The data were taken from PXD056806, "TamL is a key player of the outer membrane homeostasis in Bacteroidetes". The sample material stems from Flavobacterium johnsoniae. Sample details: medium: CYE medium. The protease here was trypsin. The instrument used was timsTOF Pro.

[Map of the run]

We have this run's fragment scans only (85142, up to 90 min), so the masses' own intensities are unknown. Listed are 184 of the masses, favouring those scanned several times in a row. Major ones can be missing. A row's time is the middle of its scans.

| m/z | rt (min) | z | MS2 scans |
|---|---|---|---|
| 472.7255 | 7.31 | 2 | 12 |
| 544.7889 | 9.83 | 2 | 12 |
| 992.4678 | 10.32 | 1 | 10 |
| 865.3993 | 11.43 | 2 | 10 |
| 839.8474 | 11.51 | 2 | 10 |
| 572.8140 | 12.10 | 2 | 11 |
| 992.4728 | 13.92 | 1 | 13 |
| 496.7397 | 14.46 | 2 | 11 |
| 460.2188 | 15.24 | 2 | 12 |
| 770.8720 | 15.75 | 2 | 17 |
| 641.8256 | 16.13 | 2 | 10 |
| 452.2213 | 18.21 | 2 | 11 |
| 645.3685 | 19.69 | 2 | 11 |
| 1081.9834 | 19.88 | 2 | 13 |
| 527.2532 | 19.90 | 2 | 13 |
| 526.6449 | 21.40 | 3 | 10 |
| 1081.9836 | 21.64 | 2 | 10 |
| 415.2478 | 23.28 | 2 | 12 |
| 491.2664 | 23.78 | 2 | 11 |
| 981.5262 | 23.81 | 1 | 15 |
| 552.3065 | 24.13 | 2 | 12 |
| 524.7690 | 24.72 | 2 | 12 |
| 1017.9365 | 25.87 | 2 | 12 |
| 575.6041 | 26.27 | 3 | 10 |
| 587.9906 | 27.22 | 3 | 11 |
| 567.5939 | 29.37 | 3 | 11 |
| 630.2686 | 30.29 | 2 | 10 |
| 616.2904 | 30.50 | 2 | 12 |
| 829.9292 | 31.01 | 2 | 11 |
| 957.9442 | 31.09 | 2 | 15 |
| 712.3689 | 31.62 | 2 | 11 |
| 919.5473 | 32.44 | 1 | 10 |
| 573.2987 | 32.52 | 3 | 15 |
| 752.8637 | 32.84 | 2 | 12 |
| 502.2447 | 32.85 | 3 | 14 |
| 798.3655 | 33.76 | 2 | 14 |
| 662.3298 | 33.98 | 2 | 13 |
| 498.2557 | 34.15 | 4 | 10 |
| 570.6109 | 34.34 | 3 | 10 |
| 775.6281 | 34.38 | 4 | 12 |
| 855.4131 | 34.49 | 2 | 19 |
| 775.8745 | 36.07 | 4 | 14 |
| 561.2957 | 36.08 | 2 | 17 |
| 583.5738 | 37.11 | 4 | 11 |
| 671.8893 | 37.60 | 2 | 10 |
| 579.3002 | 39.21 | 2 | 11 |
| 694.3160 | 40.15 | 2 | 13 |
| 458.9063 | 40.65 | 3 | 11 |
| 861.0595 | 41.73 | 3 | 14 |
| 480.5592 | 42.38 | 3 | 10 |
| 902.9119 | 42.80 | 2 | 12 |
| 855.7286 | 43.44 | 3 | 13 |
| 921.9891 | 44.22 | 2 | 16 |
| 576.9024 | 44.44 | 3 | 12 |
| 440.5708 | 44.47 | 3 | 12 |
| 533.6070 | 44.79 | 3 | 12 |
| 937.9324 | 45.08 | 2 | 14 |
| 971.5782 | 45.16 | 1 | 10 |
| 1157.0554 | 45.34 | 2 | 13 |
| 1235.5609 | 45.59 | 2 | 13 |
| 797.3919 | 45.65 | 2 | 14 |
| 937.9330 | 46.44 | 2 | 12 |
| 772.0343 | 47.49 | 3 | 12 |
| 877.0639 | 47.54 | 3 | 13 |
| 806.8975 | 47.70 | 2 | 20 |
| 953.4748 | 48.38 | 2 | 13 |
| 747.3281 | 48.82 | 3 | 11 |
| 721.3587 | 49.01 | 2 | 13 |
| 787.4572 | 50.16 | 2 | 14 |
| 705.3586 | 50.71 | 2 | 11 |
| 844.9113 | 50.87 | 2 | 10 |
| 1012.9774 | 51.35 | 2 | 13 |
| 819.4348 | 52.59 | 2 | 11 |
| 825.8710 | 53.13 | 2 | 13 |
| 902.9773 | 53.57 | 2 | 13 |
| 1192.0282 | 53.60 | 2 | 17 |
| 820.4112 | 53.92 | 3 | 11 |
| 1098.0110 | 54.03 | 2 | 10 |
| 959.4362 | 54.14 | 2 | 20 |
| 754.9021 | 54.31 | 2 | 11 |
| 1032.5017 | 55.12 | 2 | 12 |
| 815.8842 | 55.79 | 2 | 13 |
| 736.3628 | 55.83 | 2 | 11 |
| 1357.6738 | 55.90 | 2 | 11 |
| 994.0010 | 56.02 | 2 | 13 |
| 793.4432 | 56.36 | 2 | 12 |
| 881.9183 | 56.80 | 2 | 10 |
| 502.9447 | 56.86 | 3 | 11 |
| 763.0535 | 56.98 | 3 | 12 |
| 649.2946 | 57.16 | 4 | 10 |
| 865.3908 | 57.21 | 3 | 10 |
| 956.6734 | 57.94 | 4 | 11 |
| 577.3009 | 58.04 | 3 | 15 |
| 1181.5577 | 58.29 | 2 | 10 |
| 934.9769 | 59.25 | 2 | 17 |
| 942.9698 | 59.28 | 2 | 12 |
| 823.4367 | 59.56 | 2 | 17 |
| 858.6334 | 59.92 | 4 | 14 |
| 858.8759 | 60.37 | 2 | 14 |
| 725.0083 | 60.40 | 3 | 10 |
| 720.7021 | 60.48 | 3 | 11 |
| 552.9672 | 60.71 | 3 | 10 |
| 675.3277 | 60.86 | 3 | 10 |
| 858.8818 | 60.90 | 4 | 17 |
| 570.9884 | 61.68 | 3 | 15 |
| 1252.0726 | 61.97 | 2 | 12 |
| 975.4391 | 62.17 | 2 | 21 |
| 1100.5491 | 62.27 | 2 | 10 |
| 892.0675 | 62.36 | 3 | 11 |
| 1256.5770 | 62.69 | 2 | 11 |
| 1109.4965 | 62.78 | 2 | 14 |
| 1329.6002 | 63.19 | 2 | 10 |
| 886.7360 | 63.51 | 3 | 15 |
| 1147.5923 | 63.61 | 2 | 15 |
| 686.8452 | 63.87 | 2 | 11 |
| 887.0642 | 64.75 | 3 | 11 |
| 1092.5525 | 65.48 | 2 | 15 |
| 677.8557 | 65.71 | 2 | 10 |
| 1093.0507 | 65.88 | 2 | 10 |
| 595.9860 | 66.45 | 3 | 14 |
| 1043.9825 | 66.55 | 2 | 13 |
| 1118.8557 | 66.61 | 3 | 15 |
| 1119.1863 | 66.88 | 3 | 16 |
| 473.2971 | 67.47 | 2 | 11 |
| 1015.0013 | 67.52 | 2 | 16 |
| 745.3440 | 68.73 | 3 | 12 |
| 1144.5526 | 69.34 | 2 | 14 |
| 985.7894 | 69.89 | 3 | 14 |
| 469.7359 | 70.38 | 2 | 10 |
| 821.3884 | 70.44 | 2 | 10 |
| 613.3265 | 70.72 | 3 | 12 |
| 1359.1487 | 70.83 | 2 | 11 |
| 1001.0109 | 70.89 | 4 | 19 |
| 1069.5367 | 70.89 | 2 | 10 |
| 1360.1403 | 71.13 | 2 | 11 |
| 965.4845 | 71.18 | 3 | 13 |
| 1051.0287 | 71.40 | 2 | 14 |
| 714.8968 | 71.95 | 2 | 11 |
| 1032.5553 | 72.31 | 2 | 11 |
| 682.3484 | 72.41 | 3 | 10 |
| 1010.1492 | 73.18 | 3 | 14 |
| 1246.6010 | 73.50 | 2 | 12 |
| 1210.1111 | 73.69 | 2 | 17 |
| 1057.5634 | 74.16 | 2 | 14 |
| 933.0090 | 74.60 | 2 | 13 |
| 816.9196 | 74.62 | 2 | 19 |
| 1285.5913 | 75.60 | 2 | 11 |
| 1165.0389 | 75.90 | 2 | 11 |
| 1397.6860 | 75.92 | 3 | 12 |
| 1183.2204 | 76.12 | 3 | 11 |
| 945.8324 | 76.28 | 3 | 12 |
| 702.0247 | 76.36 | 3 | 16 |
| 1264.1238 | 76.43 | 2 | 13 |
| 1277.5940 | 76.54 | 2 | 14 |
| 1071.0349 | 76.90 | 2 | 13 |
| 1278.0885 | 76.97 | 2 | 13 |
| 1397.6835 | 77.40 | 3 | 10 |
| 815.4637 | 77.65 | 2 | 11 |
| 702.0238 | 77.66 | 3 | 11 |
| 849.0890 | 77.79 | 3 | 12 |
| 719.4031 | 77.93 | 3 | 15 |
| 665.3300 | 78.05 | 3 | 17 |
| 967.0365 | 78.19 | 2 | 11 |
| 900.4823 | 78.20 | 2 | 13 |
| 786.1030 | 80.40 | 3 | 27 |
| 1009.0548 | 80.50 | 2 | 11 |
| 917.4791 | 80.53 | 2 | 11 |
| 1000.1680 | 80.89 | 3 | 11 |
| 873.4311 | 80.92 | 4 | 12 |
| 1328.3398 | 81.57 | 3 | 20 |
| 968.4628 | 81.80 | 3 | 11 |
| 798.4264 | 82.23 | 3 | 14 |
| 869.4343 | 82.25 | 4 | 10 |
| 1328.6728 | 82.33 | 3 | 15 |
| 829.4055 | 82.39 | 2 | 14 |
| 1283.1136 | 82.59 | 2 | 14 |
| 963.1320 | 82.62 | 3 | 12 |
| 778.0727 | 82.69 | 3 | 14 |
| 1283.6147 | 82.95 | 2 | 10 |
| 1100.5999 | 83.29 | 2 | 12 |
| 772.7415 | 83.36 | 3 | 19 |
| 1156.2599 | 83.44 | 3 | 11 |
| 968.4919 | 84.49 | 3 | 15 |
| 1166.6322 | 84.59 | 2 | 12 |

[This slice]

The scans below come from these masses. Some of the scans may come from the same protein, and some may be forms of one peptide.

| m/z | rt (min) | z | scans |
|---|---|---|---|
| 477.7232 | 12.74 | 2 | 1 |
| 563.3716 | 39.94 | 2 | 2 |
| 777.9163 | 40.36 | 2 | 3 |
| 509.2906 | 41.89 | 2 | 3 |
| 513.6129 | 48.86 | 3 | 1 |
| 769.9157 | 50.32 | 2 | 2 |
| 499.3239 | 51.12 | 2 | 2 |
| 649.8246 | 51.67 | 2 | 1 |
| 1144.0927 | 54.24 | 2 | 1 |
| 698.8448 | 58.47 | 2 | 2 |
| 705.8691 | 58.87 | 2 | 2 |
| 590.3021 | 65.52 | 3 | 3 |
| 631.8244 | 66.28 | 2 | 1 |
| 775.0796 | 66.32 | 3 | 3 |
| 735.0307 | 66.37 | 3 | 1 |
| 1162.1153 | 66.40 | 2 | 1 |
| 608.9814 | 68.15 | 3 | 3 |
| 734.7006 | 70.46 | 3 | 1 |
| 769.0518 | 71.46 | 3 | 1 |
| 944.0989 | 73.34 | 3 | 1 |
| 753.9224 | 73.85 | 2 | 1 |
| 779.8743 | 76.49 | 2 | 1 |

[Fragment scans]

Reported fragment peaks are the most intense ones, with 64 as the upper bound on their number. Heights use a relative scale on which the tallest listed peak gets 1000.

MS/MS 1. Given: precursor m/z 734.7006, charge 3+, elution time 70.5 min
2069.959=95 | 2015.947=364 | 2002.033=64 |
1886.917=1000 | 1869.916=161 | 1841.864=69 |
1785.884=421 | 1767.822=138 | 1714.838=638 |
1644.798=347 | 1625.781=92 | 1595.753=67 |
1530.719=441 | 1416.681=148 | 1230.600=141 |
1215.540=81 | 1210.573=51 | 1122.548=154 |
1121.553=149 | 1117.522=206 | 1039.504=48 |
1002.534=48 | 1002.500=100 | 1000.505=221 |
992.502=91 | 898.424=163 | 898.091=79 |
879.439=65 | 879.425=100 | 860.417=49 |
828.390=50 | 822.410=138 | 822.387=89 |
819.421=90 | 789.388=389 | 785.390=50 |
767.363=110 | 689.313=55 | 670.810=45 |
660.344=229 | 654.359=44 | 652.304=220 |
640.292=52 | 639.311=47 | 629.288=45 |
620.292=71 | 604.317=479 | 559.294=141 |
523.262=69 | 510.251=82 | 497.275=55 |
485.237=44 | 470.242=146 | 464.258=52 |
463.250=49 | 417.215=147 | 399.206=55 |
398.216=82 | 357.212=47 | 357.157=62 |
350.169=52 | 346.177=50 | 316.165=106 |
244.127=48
Identified fragments: 244.127: TAA internal, 316.165: b3, 346.177: MIT internal, 357.212: ITAA internal, 398.216: y3, 399.206: b4-18, 417.215: b4, 470.242: b5-18, 497.275: y4, 559.294: b6, 654.359: b7-18, 660.344: y5, 789.388: y6, 822.410: y14^2, 1000.505: y18^2, 1002.500: y8, 1117.522: y9, 1230.600: y10, 1416.681: y12, 1530.719: y13, 1625.781: y14-18, 1714.838: y15, 1785.884: y16, 1869.916: y17-17, 1886.917: y17
Potential peptides:
1) AMITAALNGELDNVEYVNHK (0.99)

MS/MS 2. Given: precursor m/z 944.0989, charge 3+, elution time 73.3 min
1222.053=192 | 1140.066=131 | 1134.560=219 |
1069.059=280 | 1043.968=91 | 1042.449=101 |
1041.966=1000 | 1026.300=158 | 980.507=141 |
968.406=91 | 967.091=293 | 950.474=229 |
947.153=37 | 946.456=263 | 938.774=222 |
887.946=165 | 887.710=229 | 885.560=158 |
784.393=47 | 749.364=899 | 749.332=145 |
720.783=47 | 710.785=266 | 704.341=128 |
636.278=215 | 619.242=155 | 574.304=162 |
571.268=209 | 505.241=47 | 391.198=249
Identified fragments: 391.198: b3, 505.241: b4, 619.242: b5-17, 636.278: b5, 749.364: b6
Potential peptides:
1) LYNNMIPDC[Carbamidomethyl]PGGGTVSWTNPWGEHK (0.60)

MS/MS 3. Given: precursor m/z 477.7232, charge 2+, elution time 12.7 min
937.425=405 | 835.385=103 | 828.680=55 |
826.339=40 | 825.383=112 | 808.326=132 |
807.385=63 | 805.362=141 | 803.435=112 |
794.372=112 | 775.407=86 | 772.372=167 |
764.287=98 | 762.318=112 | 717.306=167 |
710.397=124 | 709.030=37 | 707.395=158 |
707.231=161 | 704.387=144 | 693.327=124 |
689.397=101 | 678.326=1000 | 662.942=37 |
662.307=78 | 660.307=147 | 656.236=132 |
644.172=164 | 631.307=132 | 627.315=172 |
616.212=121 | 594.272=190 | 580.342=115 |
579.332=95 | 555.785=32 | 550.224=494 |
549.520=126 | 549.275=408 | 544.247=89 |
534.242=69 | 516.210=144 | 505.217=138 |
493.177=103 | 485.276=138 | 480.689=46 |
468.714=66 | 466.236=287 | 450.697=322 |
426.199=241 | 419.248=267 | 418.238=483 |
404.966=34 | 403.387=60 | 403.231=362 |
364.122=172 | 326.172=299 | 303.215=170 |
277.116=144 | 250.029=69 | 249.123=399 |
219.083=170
Identified fragments: 249.123: a2, 277.116: b2, 303.215: y2, 418.238: y3, 468.714: precursor-18^2, 549.275: y4, 660.307: y5-18, 678.326: y5, 807.385: y6-18, 808.326: b6, 825.383: y6
Potential peptides:
1) EFEMDRK (0.99)

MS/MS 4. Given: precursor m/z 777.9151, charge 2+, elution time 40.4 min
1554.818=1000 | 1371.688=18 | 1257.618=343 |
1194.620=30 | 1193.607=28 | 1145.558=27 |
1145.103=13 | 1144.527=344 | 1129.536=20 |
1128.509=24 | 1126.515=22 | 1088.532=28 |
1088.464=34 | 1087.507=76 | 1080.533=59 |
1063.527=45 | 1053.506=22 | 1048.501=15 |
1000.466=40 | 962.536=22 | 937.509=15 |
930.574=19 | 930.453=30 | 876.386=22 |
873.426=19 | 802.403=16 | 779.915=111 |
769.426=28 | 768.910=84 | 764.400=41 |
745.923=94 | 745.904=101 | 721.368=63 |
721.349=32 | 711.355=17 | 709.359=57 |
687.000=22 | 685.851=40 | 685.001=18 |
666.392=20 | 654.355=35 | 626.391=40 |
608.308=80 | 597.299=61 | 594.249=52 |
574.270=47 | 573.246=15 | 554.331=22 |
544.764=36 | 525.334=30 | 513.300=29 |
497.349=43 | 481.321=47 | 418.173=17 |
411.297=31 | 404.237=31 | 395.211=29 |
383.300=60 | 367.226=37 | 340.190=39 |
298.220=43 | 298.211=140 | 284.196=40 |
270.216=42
Identified fragments: 270.216: a3, 284.196: LIG internal, 298.211: b3, 383.300: a4, 411.297: b4, 525.334: b6, 608.308: y5, 626.391: b7, 685.851: y13^2, 709.359: y6, 721.368: y14^2, 768.910: precursor-18^2, 1080.533: y11-64, 1087.507: y10, 1126.515: y11-18, 1144.527: y11, 1193.607: y12-64, 1194.620: y12-64+i, 1257.618: y12, 1554.818: precursor
Potential peptides:
1) IALIGGTGYTGEM[Oxidation]KK (0.99)

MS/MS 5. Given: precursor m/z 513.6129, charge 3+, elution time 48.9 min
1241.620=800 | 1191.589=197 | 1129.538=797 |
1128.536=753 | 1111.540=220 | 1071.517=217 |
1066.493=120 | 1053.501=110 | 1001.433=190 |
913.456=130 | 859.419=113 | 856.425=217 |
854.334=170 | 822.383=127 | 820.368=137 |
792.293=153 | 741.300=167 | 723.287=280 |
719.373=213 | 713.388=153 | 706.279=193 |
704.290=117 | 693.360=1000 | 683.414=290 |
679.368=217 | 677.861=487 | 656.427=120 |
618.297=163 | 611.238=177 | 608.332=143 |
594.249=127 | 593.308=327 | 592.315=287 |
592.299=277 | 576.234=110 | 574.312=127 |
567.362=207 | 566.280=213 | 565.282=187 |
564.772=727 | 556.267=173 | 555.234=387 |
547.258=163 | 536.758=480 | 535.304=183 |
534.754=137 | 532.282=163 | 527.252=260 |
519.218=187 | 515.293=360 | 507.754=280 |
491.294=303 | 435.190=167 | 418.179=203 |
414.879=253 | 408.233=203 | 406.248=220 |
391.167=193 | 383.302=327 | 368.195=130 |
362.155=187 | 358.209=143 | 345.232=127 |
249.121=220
Against scan 4, the neutral mass is about 16.00 Da lighter. Shifted by that mass: scan 4's y5 to 592.315, y6 to 693.360, y10 to 1071.517, y11 to 1128.536, y12 to 1241.620.
Identified fragments: 406.248: y3, 507.754: y9^2, 527.252: y10-18^2, 556.267: y11-17^2, 564.772: y11^2, 574.312: y5-18, 592.315: y5, 677.861: y13^2, 683.414: b8, 693.360: y6, 856.425: y7, 913.456: y8, 1053.501: y10-18, 1071.517: y10, 1128.536: y11, 1129.538: y11+i, 1241.620: y12
Potential peptides:
1) IALIGGTGYTGEMKK (0.99)

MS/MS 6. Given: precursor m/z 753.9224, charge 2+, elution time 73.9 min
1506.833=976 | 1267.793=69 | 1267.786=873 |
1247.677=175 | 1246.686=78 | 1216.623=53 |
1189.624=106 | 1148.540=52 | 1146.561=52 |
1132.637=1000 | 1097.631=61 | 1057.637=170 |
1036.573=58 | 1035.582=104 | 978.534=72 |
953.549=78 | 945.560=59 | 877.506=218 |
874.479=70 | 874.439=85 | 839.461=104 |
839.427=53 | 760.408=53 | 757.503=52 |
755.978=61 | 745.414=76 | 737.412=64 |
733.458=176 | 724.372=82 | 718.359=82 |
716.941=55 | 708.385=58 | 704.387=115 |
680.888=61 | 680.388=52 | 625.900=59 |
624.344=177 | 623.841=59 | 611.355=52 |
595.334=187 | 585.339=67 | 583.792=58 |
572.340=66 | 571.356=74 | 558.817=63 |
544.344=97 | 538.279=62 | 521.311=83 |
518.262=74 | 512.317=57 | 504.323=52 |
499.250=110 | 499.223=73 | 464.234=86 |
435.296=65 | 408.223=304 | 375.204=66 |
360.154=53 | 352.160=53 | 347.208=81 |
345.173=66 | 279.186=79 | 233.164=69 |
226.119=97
Identified fragments: 233.164: a2, 347.208: a4, 375.204: b4, 408.223: y3, 499.250: PGTSGV internal, 521.311: y4, 595.334: y12^2, 623.841: y13^2, 680.388: y14^2, 680.888: y14^2+i, 733.458: y6, 745.414: precursor-17^2, 877.506: y8, 1035.582: y10, 1132.637: y11, 1246.686: b13, 1506.833: precursor
Potential peptides:
1) FLGGPGTSGVLIFNK (0.99)

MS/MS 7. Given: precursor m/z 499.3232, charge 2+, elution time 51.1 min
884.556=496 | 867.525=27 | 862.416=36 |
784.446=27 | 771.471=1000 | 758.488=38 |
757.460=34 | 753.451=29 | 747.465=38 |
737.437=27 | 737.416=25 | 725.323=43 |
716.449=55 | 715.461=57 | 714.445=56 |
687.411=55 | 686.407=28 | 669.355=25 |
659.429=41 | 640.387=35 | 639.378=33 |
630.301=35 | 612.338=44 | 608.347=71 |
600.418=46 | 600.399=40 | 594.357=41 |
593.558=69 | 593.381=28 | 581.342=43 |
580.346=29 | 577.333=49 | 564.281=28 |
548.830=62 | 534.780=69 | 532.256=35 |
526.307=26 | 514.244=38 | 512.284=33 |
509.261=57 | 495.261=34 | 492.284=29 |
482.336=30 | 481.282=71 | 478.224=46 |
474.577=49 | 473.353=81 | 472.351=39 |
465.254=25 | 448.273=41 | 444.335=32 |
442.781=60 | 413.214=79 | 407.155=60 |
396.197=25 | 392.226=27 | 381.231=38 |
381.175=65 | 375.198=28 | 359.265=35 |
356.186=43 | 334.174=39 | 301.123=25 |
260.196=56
Identified fragments: 260.196: y2, 359.265: y3, 413.214: LGNQ internal, 442.781: y8^2, 472.351: y4, 526.307: b5, 600.399: y5, 639.378: b6, 714.445: y6, 771.471: y7, 867.525: y8-17, 884.556: y8
Potential peptides:
1) ILGNQIVIK (0.99)

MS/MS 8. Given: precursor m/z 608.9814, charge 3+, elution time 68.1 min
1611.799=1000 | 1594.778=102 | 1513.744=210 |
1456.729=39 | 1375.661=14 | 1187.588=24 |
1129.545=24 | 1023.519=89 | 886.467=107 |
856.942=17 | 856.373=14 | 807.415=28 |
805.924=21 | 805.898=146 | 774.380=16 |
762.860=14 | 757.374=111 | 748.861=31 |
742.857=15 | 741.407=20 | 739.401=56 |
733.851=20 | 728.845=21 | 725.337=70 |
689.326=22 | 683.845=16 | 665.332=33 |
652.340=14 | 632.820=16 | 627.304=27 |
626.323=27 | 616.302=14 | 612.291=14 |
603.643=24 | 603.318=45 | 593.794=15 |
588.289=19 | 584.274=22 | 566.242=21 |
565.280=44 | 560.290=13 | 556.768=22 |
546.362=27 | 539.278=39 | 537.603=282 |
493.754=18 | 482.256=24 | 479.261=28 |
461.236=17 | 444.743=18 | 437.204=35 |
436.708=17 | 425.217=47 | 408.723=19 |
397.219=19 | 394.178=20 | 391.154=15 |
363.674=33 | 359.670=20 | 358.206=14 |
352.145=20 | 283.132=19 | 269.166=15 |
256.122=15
Identified fragments: 461.236: b9-18^2, 479.261: b5-18, 482.256: y4, 537.603: y15^3, 539.278: y5, 593.794: y10^2, 626.323: y6, 739.401: y7, 748.861: y14-17^2, 757.374: y14^2, 805.898: y15^2, 886.467: y8, 1023.519: y9, 1456.729: y13, 1513.744: y14
Potential peptides:
1) LTPGQAAYHFISGYTAK (0.99)

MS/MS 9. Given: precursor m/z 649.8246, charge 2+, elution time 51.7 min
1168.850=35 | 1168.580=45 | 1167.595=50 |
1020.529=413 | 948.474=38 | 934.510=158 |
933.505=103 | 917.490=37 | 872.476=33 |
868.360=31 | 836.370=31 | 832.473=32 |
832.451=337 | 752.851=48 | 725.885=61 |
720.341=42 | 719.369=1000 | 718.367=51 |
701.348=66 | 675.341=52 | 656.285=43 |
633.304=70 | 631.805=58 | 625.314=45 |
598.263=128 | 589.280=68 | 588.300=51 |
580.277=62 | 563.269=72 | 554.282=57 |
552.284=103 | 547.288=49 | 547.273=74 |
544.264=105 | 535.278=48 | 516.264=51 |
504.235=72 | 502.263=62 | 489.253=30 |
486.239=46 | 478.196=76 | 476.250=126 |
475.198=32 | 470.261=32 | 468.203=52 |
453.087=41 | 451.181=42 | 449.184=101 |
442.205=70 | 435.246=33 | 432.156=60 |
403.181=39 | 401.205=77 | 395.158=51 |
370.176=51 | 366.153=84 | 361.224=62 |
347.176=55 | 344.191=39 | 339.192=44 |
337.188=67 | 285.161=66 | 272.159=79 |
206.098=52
Identified fragments: 344.191: y3-17, 361.224: y3, 366.153: b3, 449.184: b4-18, 476.250: y4, 502.263: y10-17^2, 547.288: y5, 552.284: a5, 580.277: b5, 633.304: b6-18, 701.348: y7-18, 719.369: y7, 832.451: y8, 933.505: y9, 1020.529: y10, 1167.595: y11
Potential peptides:
1) MFSTLATADSVR (0.99)

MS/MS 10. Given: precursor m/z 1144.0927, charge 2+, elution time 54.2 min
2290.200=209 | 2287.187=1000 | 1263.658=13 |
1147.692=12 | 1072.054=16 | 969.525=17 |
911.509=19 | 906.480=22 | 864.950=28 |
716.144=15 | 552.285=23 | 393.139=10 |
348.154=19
Identified fragments: 552.285: y5, 906.480: y9, 911.509: b8, 969.525: y18^2, 2287.187: precursor
Potential peptides:
1) VSYPITHIDNIQPGSIGHNPK (0.60)

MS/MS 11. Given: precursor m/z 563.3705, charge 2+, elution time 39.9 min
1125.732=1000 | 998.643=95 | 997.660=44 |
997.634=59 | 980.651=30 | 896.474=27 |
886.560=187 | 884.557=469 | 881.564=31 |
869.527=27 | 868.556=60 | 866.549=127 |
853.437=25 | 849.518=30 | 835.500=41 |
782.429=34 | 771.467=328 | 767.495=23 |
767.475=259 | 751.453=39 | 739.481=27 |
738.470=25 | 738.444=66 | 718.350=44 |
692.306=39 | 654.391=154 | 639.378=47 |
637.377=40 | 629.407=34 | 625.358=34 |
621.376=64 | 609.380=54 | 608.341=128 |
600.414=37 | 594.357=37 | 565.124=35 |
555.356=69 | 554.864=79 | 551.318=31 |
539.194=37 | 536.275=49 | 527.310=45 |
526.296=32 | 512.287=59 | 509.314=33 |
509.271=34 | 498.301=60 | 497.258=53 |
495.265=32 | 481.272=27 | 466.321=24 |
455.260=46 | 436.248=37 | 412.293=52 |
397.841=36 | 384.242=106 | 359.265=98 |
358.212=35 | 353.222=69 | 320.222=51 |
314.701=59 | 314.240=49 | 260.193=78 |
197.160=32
Relative to scan 7, the neutral mass is about 128.09 Da heavier. The peaks in common include scan 7's y2, y3, y7 and y8. Shifted by that mass: scan 7's b5 to 654.391 (b6 here), b6 to 767.475 (b7 here).
Identified fragments: 260.193: y2, 359.265: y3, 384.242: b7^2, 412.293: b4, 455.260: NQIV internal, 509.314: b5-17, 554.864: precursor-17^2, 600.414: y5, 637.377: b6-17, 654.391: b6, 739.481: a7, 767.475: b7, 771.467: y7, 849.518: b8-17, 866.549: b8, 884.557: y8, 997.634: y9, 1125.732: precursor
Potential peptides:
1) KILGNQIVIK (0.99)

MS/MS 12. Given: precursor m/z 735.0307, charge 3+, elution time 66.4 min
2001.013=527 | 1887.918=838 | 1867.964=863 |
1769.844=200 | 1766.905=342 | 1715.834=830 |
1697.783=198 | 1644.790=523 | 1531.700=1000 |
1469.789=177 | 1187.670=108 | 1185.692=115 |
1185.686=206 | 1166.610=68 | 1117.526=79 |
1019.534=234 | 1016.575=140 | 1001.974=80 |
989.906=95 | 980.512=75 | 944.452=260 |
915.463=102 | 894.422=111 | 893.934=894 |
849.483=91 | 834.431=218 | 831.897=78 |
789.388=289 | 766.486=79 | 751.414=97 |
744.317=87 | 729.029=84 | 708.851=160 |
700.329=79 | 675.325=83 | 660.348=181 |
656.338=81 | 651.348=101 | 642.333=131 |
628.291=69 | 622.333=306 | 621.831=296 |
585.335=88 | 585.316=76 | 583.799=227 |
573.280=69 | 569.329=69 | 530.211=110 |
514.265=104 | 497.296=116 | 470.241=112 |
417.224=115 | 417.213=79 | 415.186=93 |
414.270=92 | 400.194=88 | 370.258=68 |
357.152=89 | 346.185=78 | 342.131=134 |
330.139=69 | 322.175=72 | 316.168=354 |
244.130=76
Compared with scan 1, this peptide measures about 0.99 Da heavier. The peaks in common include scan 1's b3, b4, y5, y6 and y9. Shifted by that mass: that scan's y13 to 1531.700, y15 to 1715.834, y17 to 1887.918.
Identified fragments: 244.130: TAA internal, 316.168: b3, 415.186: LN[Deamidated]GE internal, 417.213: b4, 470.241: b5-18, 660.348: y5, 700.329: y12-17^2, 708.851: y12^2, 729.029: precursor-18^3, 789.388: y6, 893.934: y16^2, 944.452: y17^2, 1117.526: y9, 1531.700: y13, 1644.790: y14, 1697.783: y15-18, 1715.834: y15, 1769.844: y16-17, 1887.918: y17, 2001.013: y18
Potential peptides:
1) AMITAALN[Deamidated]GELDNVEYVNHK (0.98)

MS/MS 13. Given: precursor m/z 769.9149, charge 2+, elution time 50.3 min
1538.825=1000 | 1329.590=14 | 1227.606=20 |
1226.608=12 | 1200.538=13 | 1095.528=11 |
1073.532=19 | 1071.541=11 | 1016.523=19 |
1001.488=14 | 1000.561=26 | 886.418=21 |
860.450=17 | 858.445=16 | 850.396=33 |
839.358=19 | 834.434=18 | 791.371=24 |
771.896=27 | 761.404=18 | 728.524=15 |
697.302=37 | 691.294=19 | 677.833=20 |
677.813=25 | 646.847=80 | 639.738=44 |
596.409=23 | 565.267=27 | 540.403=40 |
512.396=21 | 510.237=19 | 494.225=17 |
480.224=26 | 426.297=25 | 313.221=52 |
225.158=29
Identified fragments: 225.158: b2-17, 313.221: b3, 565.267: y5, 596.409: b6, 761.404: precursor-17^2, 1095.528: y11-18, 1226.608: y12, 1538.825: precursor
Potential peptides:
1) KIALIGGTGYTGEMK (0.60)

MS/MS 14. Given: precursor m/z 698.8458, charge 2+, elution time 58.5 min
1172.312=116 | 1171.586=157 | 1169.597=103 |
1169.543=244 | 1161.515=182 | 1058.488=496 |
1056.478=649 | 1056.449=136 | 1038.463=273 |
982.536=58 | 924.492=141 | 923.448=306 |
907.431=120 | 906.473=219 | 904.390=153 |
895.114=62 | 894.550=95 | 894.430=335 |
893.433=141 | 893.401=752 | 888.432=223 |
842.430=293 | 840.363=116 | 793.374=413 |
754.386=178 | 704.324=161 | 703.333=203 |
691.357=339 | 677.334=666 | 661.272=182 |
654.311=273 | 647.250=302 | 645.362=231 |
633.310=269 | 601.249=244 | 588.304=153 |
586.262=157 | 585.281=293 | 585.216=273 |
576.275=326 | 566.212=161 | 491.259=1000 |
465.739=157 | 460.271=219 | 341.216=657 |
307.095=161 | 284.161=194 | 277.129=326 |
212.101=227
Identified fragments: 341.216: b3, 491.259: y5, 576.275: y10-18^2, 585.281: y10^2, 588.304: b5-17, 633.310: y11-17^2, 677.334: y6, 703.333: b6-17, 888.432: b7-18, 893.401: y8, 1038.463: y9-18, 1056.478: y9, 1169.543: y10
Potential peptides:
1) NIIYTDWTASGR (0.90)

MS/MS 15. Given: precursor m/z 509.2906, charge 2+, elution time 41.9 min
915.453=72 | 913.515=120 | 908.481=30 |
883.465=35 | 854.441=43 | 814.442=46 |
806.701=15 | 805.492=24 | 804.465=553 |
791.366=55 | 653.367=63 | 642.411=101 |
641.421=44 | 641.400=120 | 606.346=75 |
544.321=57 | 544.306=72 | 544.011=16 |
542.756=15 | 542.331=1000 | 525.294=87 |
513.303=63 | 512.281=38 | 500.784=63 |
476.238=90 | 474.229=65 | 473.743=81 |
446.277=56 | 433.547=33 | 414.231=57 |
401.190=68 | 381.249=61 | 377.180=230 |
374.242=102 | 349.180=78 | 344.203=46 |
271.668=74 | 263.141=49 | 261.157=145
Identified fragments: 261.157: y2, 263.141: VY internal, 271.668: y5^2, 374.242: y3, 377.180: b3, 381.249: VPAI internal, 500.784: precursor-17^2, 542.331: y5, 641.400: y6, 804.465: y7, 854.441: b8-17
Potential peptides:
1) NVYVPAINK (0.99)

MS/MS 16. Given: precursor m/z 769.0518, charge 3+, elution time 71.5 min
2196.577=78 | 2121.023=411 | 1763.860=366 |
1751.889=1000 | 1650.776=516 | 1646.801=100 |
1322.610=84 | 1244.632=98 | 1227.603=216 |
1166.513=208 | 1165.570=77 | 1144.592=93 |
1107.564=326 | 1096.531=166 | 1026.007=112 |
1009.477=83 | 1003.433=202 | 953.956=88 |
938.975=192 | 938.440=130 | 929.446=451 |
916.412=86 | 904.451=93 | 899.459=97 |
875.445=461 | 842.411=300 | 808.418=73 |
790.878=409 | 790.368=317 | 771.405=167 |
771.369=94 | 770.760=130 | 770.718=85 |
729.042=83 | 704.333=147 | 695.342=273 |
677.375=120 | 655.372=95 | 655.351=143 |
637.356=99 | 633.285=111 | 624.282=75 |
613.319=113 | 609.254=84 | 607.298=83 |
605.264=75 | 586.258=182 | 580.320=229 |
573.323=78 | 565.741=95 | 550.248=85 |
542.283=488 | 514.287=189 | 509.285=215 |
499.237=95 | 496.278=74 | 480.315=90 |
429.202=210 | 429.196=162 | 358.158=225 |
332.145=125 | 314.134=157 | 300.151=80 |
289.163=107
Identified fragments: 300.151: b3, 429.196: b4, 509.285: y5, 514.287: a5, 542.283: b5, 580.320: y6, 637.356: b6-18, 655.372: b6, 695.342: y7, 790.368: y15^2, 842.411: y8, 929.446: y9, 938.975: y18^2, 1096.531: y21^2, 1227.603: y12-17, 1244.632: y12, 1650.776: y16, 1763.860: y17, 2121.023: y20
Potential peptides:
1) IADELLAN[Deamidated]GYTTISFDAPAHGK (0.95)

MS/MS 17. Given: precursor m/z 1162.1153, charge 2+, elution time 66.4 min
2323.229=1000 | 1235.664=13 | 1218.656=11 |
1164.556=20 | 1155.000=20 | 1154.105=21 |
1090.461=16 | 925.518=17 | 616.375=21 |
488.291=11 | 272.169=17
Identified fragments: 272.169: y2, 488.291: b5, 616.375: b6, 925.518: y8, 1218.656: y11-17, 1235.664: y11
Potential peptides:
1) VFGIAKPQSC[Carbamidomethyl]PNVPSEILNPR (0.90)

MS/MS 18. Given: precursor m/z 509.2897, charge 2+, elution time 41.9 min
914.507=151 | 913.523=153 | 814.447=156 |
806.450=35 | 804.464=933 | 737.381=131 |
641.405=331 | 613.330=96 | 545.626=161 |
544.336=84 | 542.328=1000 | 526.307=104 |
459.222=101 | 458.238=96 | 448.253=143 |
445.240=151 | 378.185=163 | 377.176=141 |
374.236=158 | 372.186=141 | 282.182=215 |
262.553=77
The same precursor as scan 15 and at about the same time. Recurring here: that scan's b3, y3, y5, y6 and y7.
Identified fragments: 282.182: PAI internal, 374.236: y3, 377.176: b3, 458.238: b4-18, 459.222: b4-17, 542.328: y5, 641.405: y6, 804.464: y7
Potential peptides:
1) NVYVPAINK (0.99)

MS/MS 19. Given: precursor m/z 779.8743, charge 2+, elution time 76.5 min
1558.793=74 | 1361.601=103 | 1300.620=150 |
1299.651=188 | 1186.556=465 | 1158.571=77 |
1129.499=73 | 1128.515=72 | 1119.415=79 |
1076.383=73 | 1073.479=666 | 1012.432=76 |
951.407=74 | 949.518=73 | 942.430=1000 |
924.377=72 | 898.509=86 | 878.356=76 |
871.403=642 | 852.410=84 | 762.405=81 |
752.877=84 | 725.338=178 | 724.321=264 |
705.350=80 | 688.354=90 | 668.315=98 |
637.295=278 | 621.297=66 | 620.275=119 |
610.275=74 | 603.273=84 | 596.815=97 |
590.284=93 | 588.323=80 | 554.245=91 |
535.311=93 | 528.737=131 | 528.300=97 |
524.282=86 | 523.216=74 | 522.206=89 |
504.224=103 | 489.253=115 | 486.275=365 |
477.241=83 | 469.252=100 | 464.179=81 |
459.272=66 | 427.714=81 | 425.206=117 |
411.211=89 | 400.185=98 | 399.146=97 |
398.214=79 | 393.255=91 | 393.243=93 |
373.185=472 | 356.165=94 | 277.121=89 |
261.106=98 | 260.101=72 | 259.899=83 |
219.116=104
Identified fragments: 356.165: b3-17, 373.185: b3, 425.206: y3, 469.252: b4-17, 486.275: b4, 523.216: y4-17, 528.737: y9-17^2, 620.275: y5-17, 637.295: y5, 688.354: b6, 705.350: y12-18^2, 724.321: y6, 871.403: y7, 942.430: y8, 1073.479: y9, 1186.556: y10, 1299.651: y11
Potential peptides:
1) MQLLMAFSPDSYR (0.99)

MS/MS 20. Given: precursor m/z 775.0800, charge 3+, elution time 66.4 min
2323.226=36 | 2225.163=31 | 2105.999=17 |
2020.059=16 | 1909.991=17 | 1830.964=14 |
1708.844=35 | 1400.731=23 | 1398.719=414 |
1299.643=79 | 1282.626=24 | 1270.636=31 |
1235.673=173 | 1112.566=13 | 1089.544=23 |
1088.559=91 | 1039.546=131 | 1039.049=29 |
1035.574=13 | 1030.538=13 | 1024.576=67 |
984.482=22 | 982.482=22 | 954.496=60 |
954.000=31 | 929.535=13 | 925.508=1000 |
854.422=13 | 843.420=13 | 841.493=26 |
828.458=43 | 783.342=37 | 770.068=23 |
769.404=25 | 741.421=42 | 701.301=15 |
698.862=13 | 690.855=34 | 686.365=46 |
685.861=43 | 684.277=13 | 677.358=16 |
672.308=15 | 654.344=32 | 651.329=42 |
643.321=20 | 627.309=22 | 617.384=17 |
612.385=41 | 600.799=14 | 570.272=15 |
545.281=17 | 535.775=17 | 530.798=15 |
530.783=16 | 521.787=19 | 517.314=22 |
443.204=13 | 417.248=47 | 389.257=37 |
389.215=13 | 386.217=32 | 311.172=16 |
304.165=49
Identified fragments: 304.165: b3, 311.172: PNV internal, 386.217: y3, 389.215: FGIA internal, 389.257: a4, 417.248: b4, 535.775: b10-18^2, 612.385: y5, 654.344: PSEILN internal, 684.277: PQSC[Carbamidomethyl]PN internal, 690.855: b13-18^2, 741.421: y6, 769.404: precursor-17^3, 828.458: y7, 841.493: b8, 854.422: y15^2, 925.508: y8, 954.000: y17^2, 954.496: y17^2+i, 1024.576: y9, 1030.538: y19-17^2, 1039.049: y19^2, 1088.559: b10, 1112.566: y20^2, 1235.673: y11, 1282.626: b12-17, 1299.643: b12, 1398.719: b13, 2020.059: y18, 2323.226: precursor
Potential peptides:
1) VFGIAKPQSC[Carbamidomethyl]PNVPSEILNPR (0.99)

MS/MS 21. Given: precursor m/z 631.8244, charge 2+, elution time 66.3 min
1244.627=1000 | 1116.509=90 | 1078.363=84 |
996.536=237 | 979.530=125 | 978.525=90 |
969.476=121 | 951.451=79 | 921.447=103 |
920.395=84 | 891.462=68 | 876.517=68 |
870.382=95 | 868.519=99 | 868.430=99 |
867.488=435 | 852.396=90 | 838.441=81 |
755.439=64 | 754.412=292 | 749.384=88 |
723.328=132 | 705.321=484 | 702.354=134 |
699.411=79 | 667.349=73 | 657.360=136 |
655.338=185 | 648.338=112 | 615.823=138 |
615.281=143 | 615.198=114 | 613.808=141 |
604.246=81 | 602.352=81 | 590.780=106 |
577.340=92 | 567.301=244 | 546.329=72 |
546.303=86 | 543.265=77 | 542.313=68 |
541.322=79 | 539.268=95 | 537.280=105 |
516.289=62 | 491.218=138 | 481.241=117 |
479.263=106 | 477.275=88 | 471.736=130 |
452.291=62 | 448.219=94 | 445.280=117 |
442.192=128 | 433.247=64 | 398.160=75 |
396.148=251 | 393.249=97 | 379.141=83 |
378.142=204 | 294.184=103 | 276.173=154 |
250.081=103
Identified fragments: 294.184: y2, 378.142: b3-18, 393.249: y3, 396.148: b3, 479.263: HEIV internal, 491.218: b4-18, 567.301: y9^2, 655.338: y5, 705.321: b6-18, 723.328: b6, 754.412: y6, 852.396: b7-18, 867.488: y7, 951.451: b8-18, 969.476: b8, 978.525: y8-18, 979.530: y8-17, 996.536: y8
Potential peptides:
1) EHEIVDFVFK (0.99)

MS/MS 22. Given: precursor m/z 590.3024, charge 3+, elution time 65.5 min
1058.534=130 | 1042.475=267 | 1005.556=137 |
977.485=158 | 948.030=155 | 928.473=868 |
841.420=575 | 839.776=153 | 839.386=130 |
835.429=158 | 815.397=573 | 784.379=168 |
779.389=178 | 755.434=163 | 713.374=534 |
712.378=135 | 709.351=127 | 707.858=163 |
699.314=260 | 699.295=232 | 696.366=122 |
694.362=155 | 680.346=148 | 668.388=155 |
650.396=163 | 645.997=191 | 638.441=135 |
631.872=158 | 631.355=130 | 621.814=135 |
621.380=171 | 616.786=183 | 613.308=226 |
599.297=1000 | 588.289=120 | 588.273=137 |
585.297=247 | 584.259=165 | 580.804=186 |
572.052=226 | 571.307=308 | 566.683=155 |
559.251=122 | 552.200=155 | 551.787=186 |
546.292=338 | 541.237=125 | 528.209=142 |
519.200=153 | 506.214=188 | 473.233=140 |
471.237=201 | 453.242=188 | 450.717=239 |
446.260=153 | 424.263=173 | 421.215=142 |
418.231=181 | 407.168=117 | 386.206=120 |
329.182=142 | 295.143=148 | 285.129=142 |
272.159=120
Identified fragments: 329.182: TNI internal, 421.215: b7^2, 473.233: y3, 588.273: y4, 599.297: b5, 694.362: b6-18, 699.295: y5-17, 712.378: b6, 815.397: y6, 841.420: b7, 928.473: y7
Potential peptides:
1) FHVTNIELVQDYYK (0.90)

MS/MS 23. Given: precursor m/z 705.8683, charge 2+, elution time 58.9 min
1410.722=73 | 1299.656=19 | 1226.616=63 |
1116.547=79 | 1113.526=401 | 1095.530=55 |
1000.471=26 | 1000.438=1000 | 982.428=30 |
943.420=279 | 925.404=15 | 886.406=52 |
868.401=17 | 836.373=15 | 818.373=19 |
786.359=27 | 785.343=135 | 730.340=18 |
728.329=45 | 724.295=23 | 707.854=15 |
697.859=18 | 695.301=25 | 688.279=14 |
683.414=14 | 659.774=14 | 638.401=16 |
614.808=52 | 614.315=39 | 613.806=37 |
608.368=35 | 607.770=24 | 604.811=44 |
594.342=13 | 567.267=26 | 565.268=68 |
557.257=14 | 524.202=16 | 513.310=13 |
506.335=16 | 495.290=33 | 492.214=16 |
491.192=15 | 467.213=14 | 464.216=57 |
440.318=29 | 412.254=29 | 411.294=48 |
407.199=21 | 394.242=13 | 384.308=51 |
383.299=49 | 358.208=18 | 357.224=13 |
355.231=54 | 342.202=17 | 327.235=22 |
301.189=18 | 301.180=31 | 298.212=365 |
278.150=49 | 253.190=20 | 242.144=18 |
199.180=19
Compared with scan 5, the neutral mass is about 128.09 Da lighter. Shared peaks include that scan's b8. Shifted by that mass: scan 5's y3 to 278.150 (y2 here), y5 to 464.216 (y4 here), y6 to 565.268 (y5 here), y7 to 728.329 (y6 here), y10 to 943.420 (y9 here).
Identified fragments: 278.150: y2, 298.212: b3, 355.231: ALIG internal, 383.299: a4, 407.199: y3, 411.294: b4, 464.216: y4, 492.214: y10-17^2, 557.257: y11^2, 565.268: y5, 604.811: y12-18^2, 608.368: b7-18, 613.806: y12^2, 683.414: b8, 728.329: y6, 785.343: y7, 868.401: y8-18, 886.406: y8, 925.404: y9-18, 943.420: y9, 982.428: y10-18, 1000.438: y10, 1095.530: y11-18, 1113.526: y11, 1226.616: y12, 1410.722: precursor
Potential peptides:
1) IALIGGTGYTGEMK (0.99)

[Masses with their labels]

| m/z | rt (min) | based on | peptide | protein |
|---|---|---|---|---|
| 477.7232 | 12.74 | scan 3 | EFEMDRK | Hydrolase or acyltransferase (Alpha/beta hydrolase superfamily)-like protein (A5FGA9) |
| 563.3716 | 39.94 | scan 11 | KILGNQIVIK | Hydrolase or acyltransferase (Alpha/beta hydrolase superfamily)-like protein (A5FGA9) |
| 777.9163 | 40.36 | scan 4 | IALIGGTGYTGEM[Oxidation]KK | pckA |
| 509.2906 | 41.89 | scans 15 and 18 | NVYVPAINK | Hydrolase or acyltransferase (Alpha/beta hydrolase superfamily)-like protein (A5FGA9) |
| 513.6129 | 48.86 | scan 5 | IALIGGTGYTGEMKK | pckA |
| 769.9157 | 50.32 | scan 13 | KIALIGGTGYTGEMK (uncertain) | pckA, if the peptide is right |
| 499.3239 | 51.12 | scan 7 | ILGNQIVIK | Hydrolase or acyltransferase (Alpha/beta hydrolase superfamily)-like protein (A5FGA9) |
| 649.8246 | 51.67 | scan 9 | MFSTLATADSVR | Zinc finger, SWIM domain protein (A5FAP2) |
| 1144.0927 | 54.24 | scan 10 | VSYPITHIDNIQPGSIGHNPK (uncertain) | pckA, if the peptide is right |
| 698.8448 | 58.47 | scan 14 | NIIYTDWTASGR | Aminotransferase, class V (A5FG50) |
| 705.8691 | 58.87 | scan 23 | IALIGGTGYTGEMK | pckA |
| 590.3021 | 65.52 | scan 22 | FHVTNIELVQDYYK | KDO2-lipid IV(A) lauroyltransferase (A0A1M5UKN0) |
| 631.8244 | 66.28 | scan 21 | EHEIVDFVFK | Aminotransferase, class V (A5FG50) |
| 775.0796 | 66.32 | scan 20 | VFGIAKPQSC[Carbamidomethyl]PNVPSEILNPR | pckA |
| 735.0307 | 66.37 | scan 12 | AMITAALN[Deamidated]GELDNVEYVNHK | pckA |
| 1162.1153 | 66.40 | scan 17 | VFGIAKPQSC[Carbamidomethyl]PNVPSEILNPR | pckA |
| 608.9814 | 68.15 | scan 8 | LTPGQAAYHFISGYTAK | pckA |
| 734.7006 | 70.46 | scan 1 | AMITAALNGELDNVEYVNHK | pckA |
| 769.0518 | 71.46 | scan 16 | IADELLAN[Deamidated]GYTTISFDAPAHGK | Hydrolase or acyltransferase (Alpha/beta hydrolase superfamily)-like protein (A5FGA9) |
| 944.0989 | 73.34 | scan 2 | LYNNMIPDC[Carbamidomethyl]PGGGTVSWTNPWGEHK (uncertain) | Aminotransferase, class V (A5FG50), if the peptide is right |
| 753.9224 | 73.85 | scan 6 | FLGGPGTSGVLIFNK | Aminotransferase, class V (A5FG50) |
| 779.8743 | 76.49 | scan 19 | MQLLMAFSPDSYR | Zinc finger, SWIM domain protein (A5FAP2) |

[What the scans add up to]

- Scans 1, 4, 5, 8, 12, 17, 20 and 23: 5 peptides of Phosphoenolpyruvate carboxykinase (ATP) (pckA, A5FK68). These scans cover residues 187-201, 364-380 and 451-491 of its 534 residues. Scans 10 and 13 may belong here too.
- Scans 3, 7, 11, 15, 16 and 18: 5 peptides of Hydrolase or acyltransferase (Alpha/beta hydrolase superfamily)-like protein (Fjoh_2741, A5FGA9). These scans cover residues 53-59, 64-72, 102-123 and 270-279 of its 288 residues.
- Scans 6, 14 and 21: 3 peptides of Aminotransferase, class V (Fjoh_2795, A5FG50). These scans cover residues 36-47, 256-270 and 337-346 of its 495 residues. Scan 2 may belong here too.
- Scans 9 and 19: 2 peptides of Zinc finger, SWIM domain protein (Fjoh_4732, A5FAP2). These scans cover residues 218-229 and 269-281 of its 442 residues.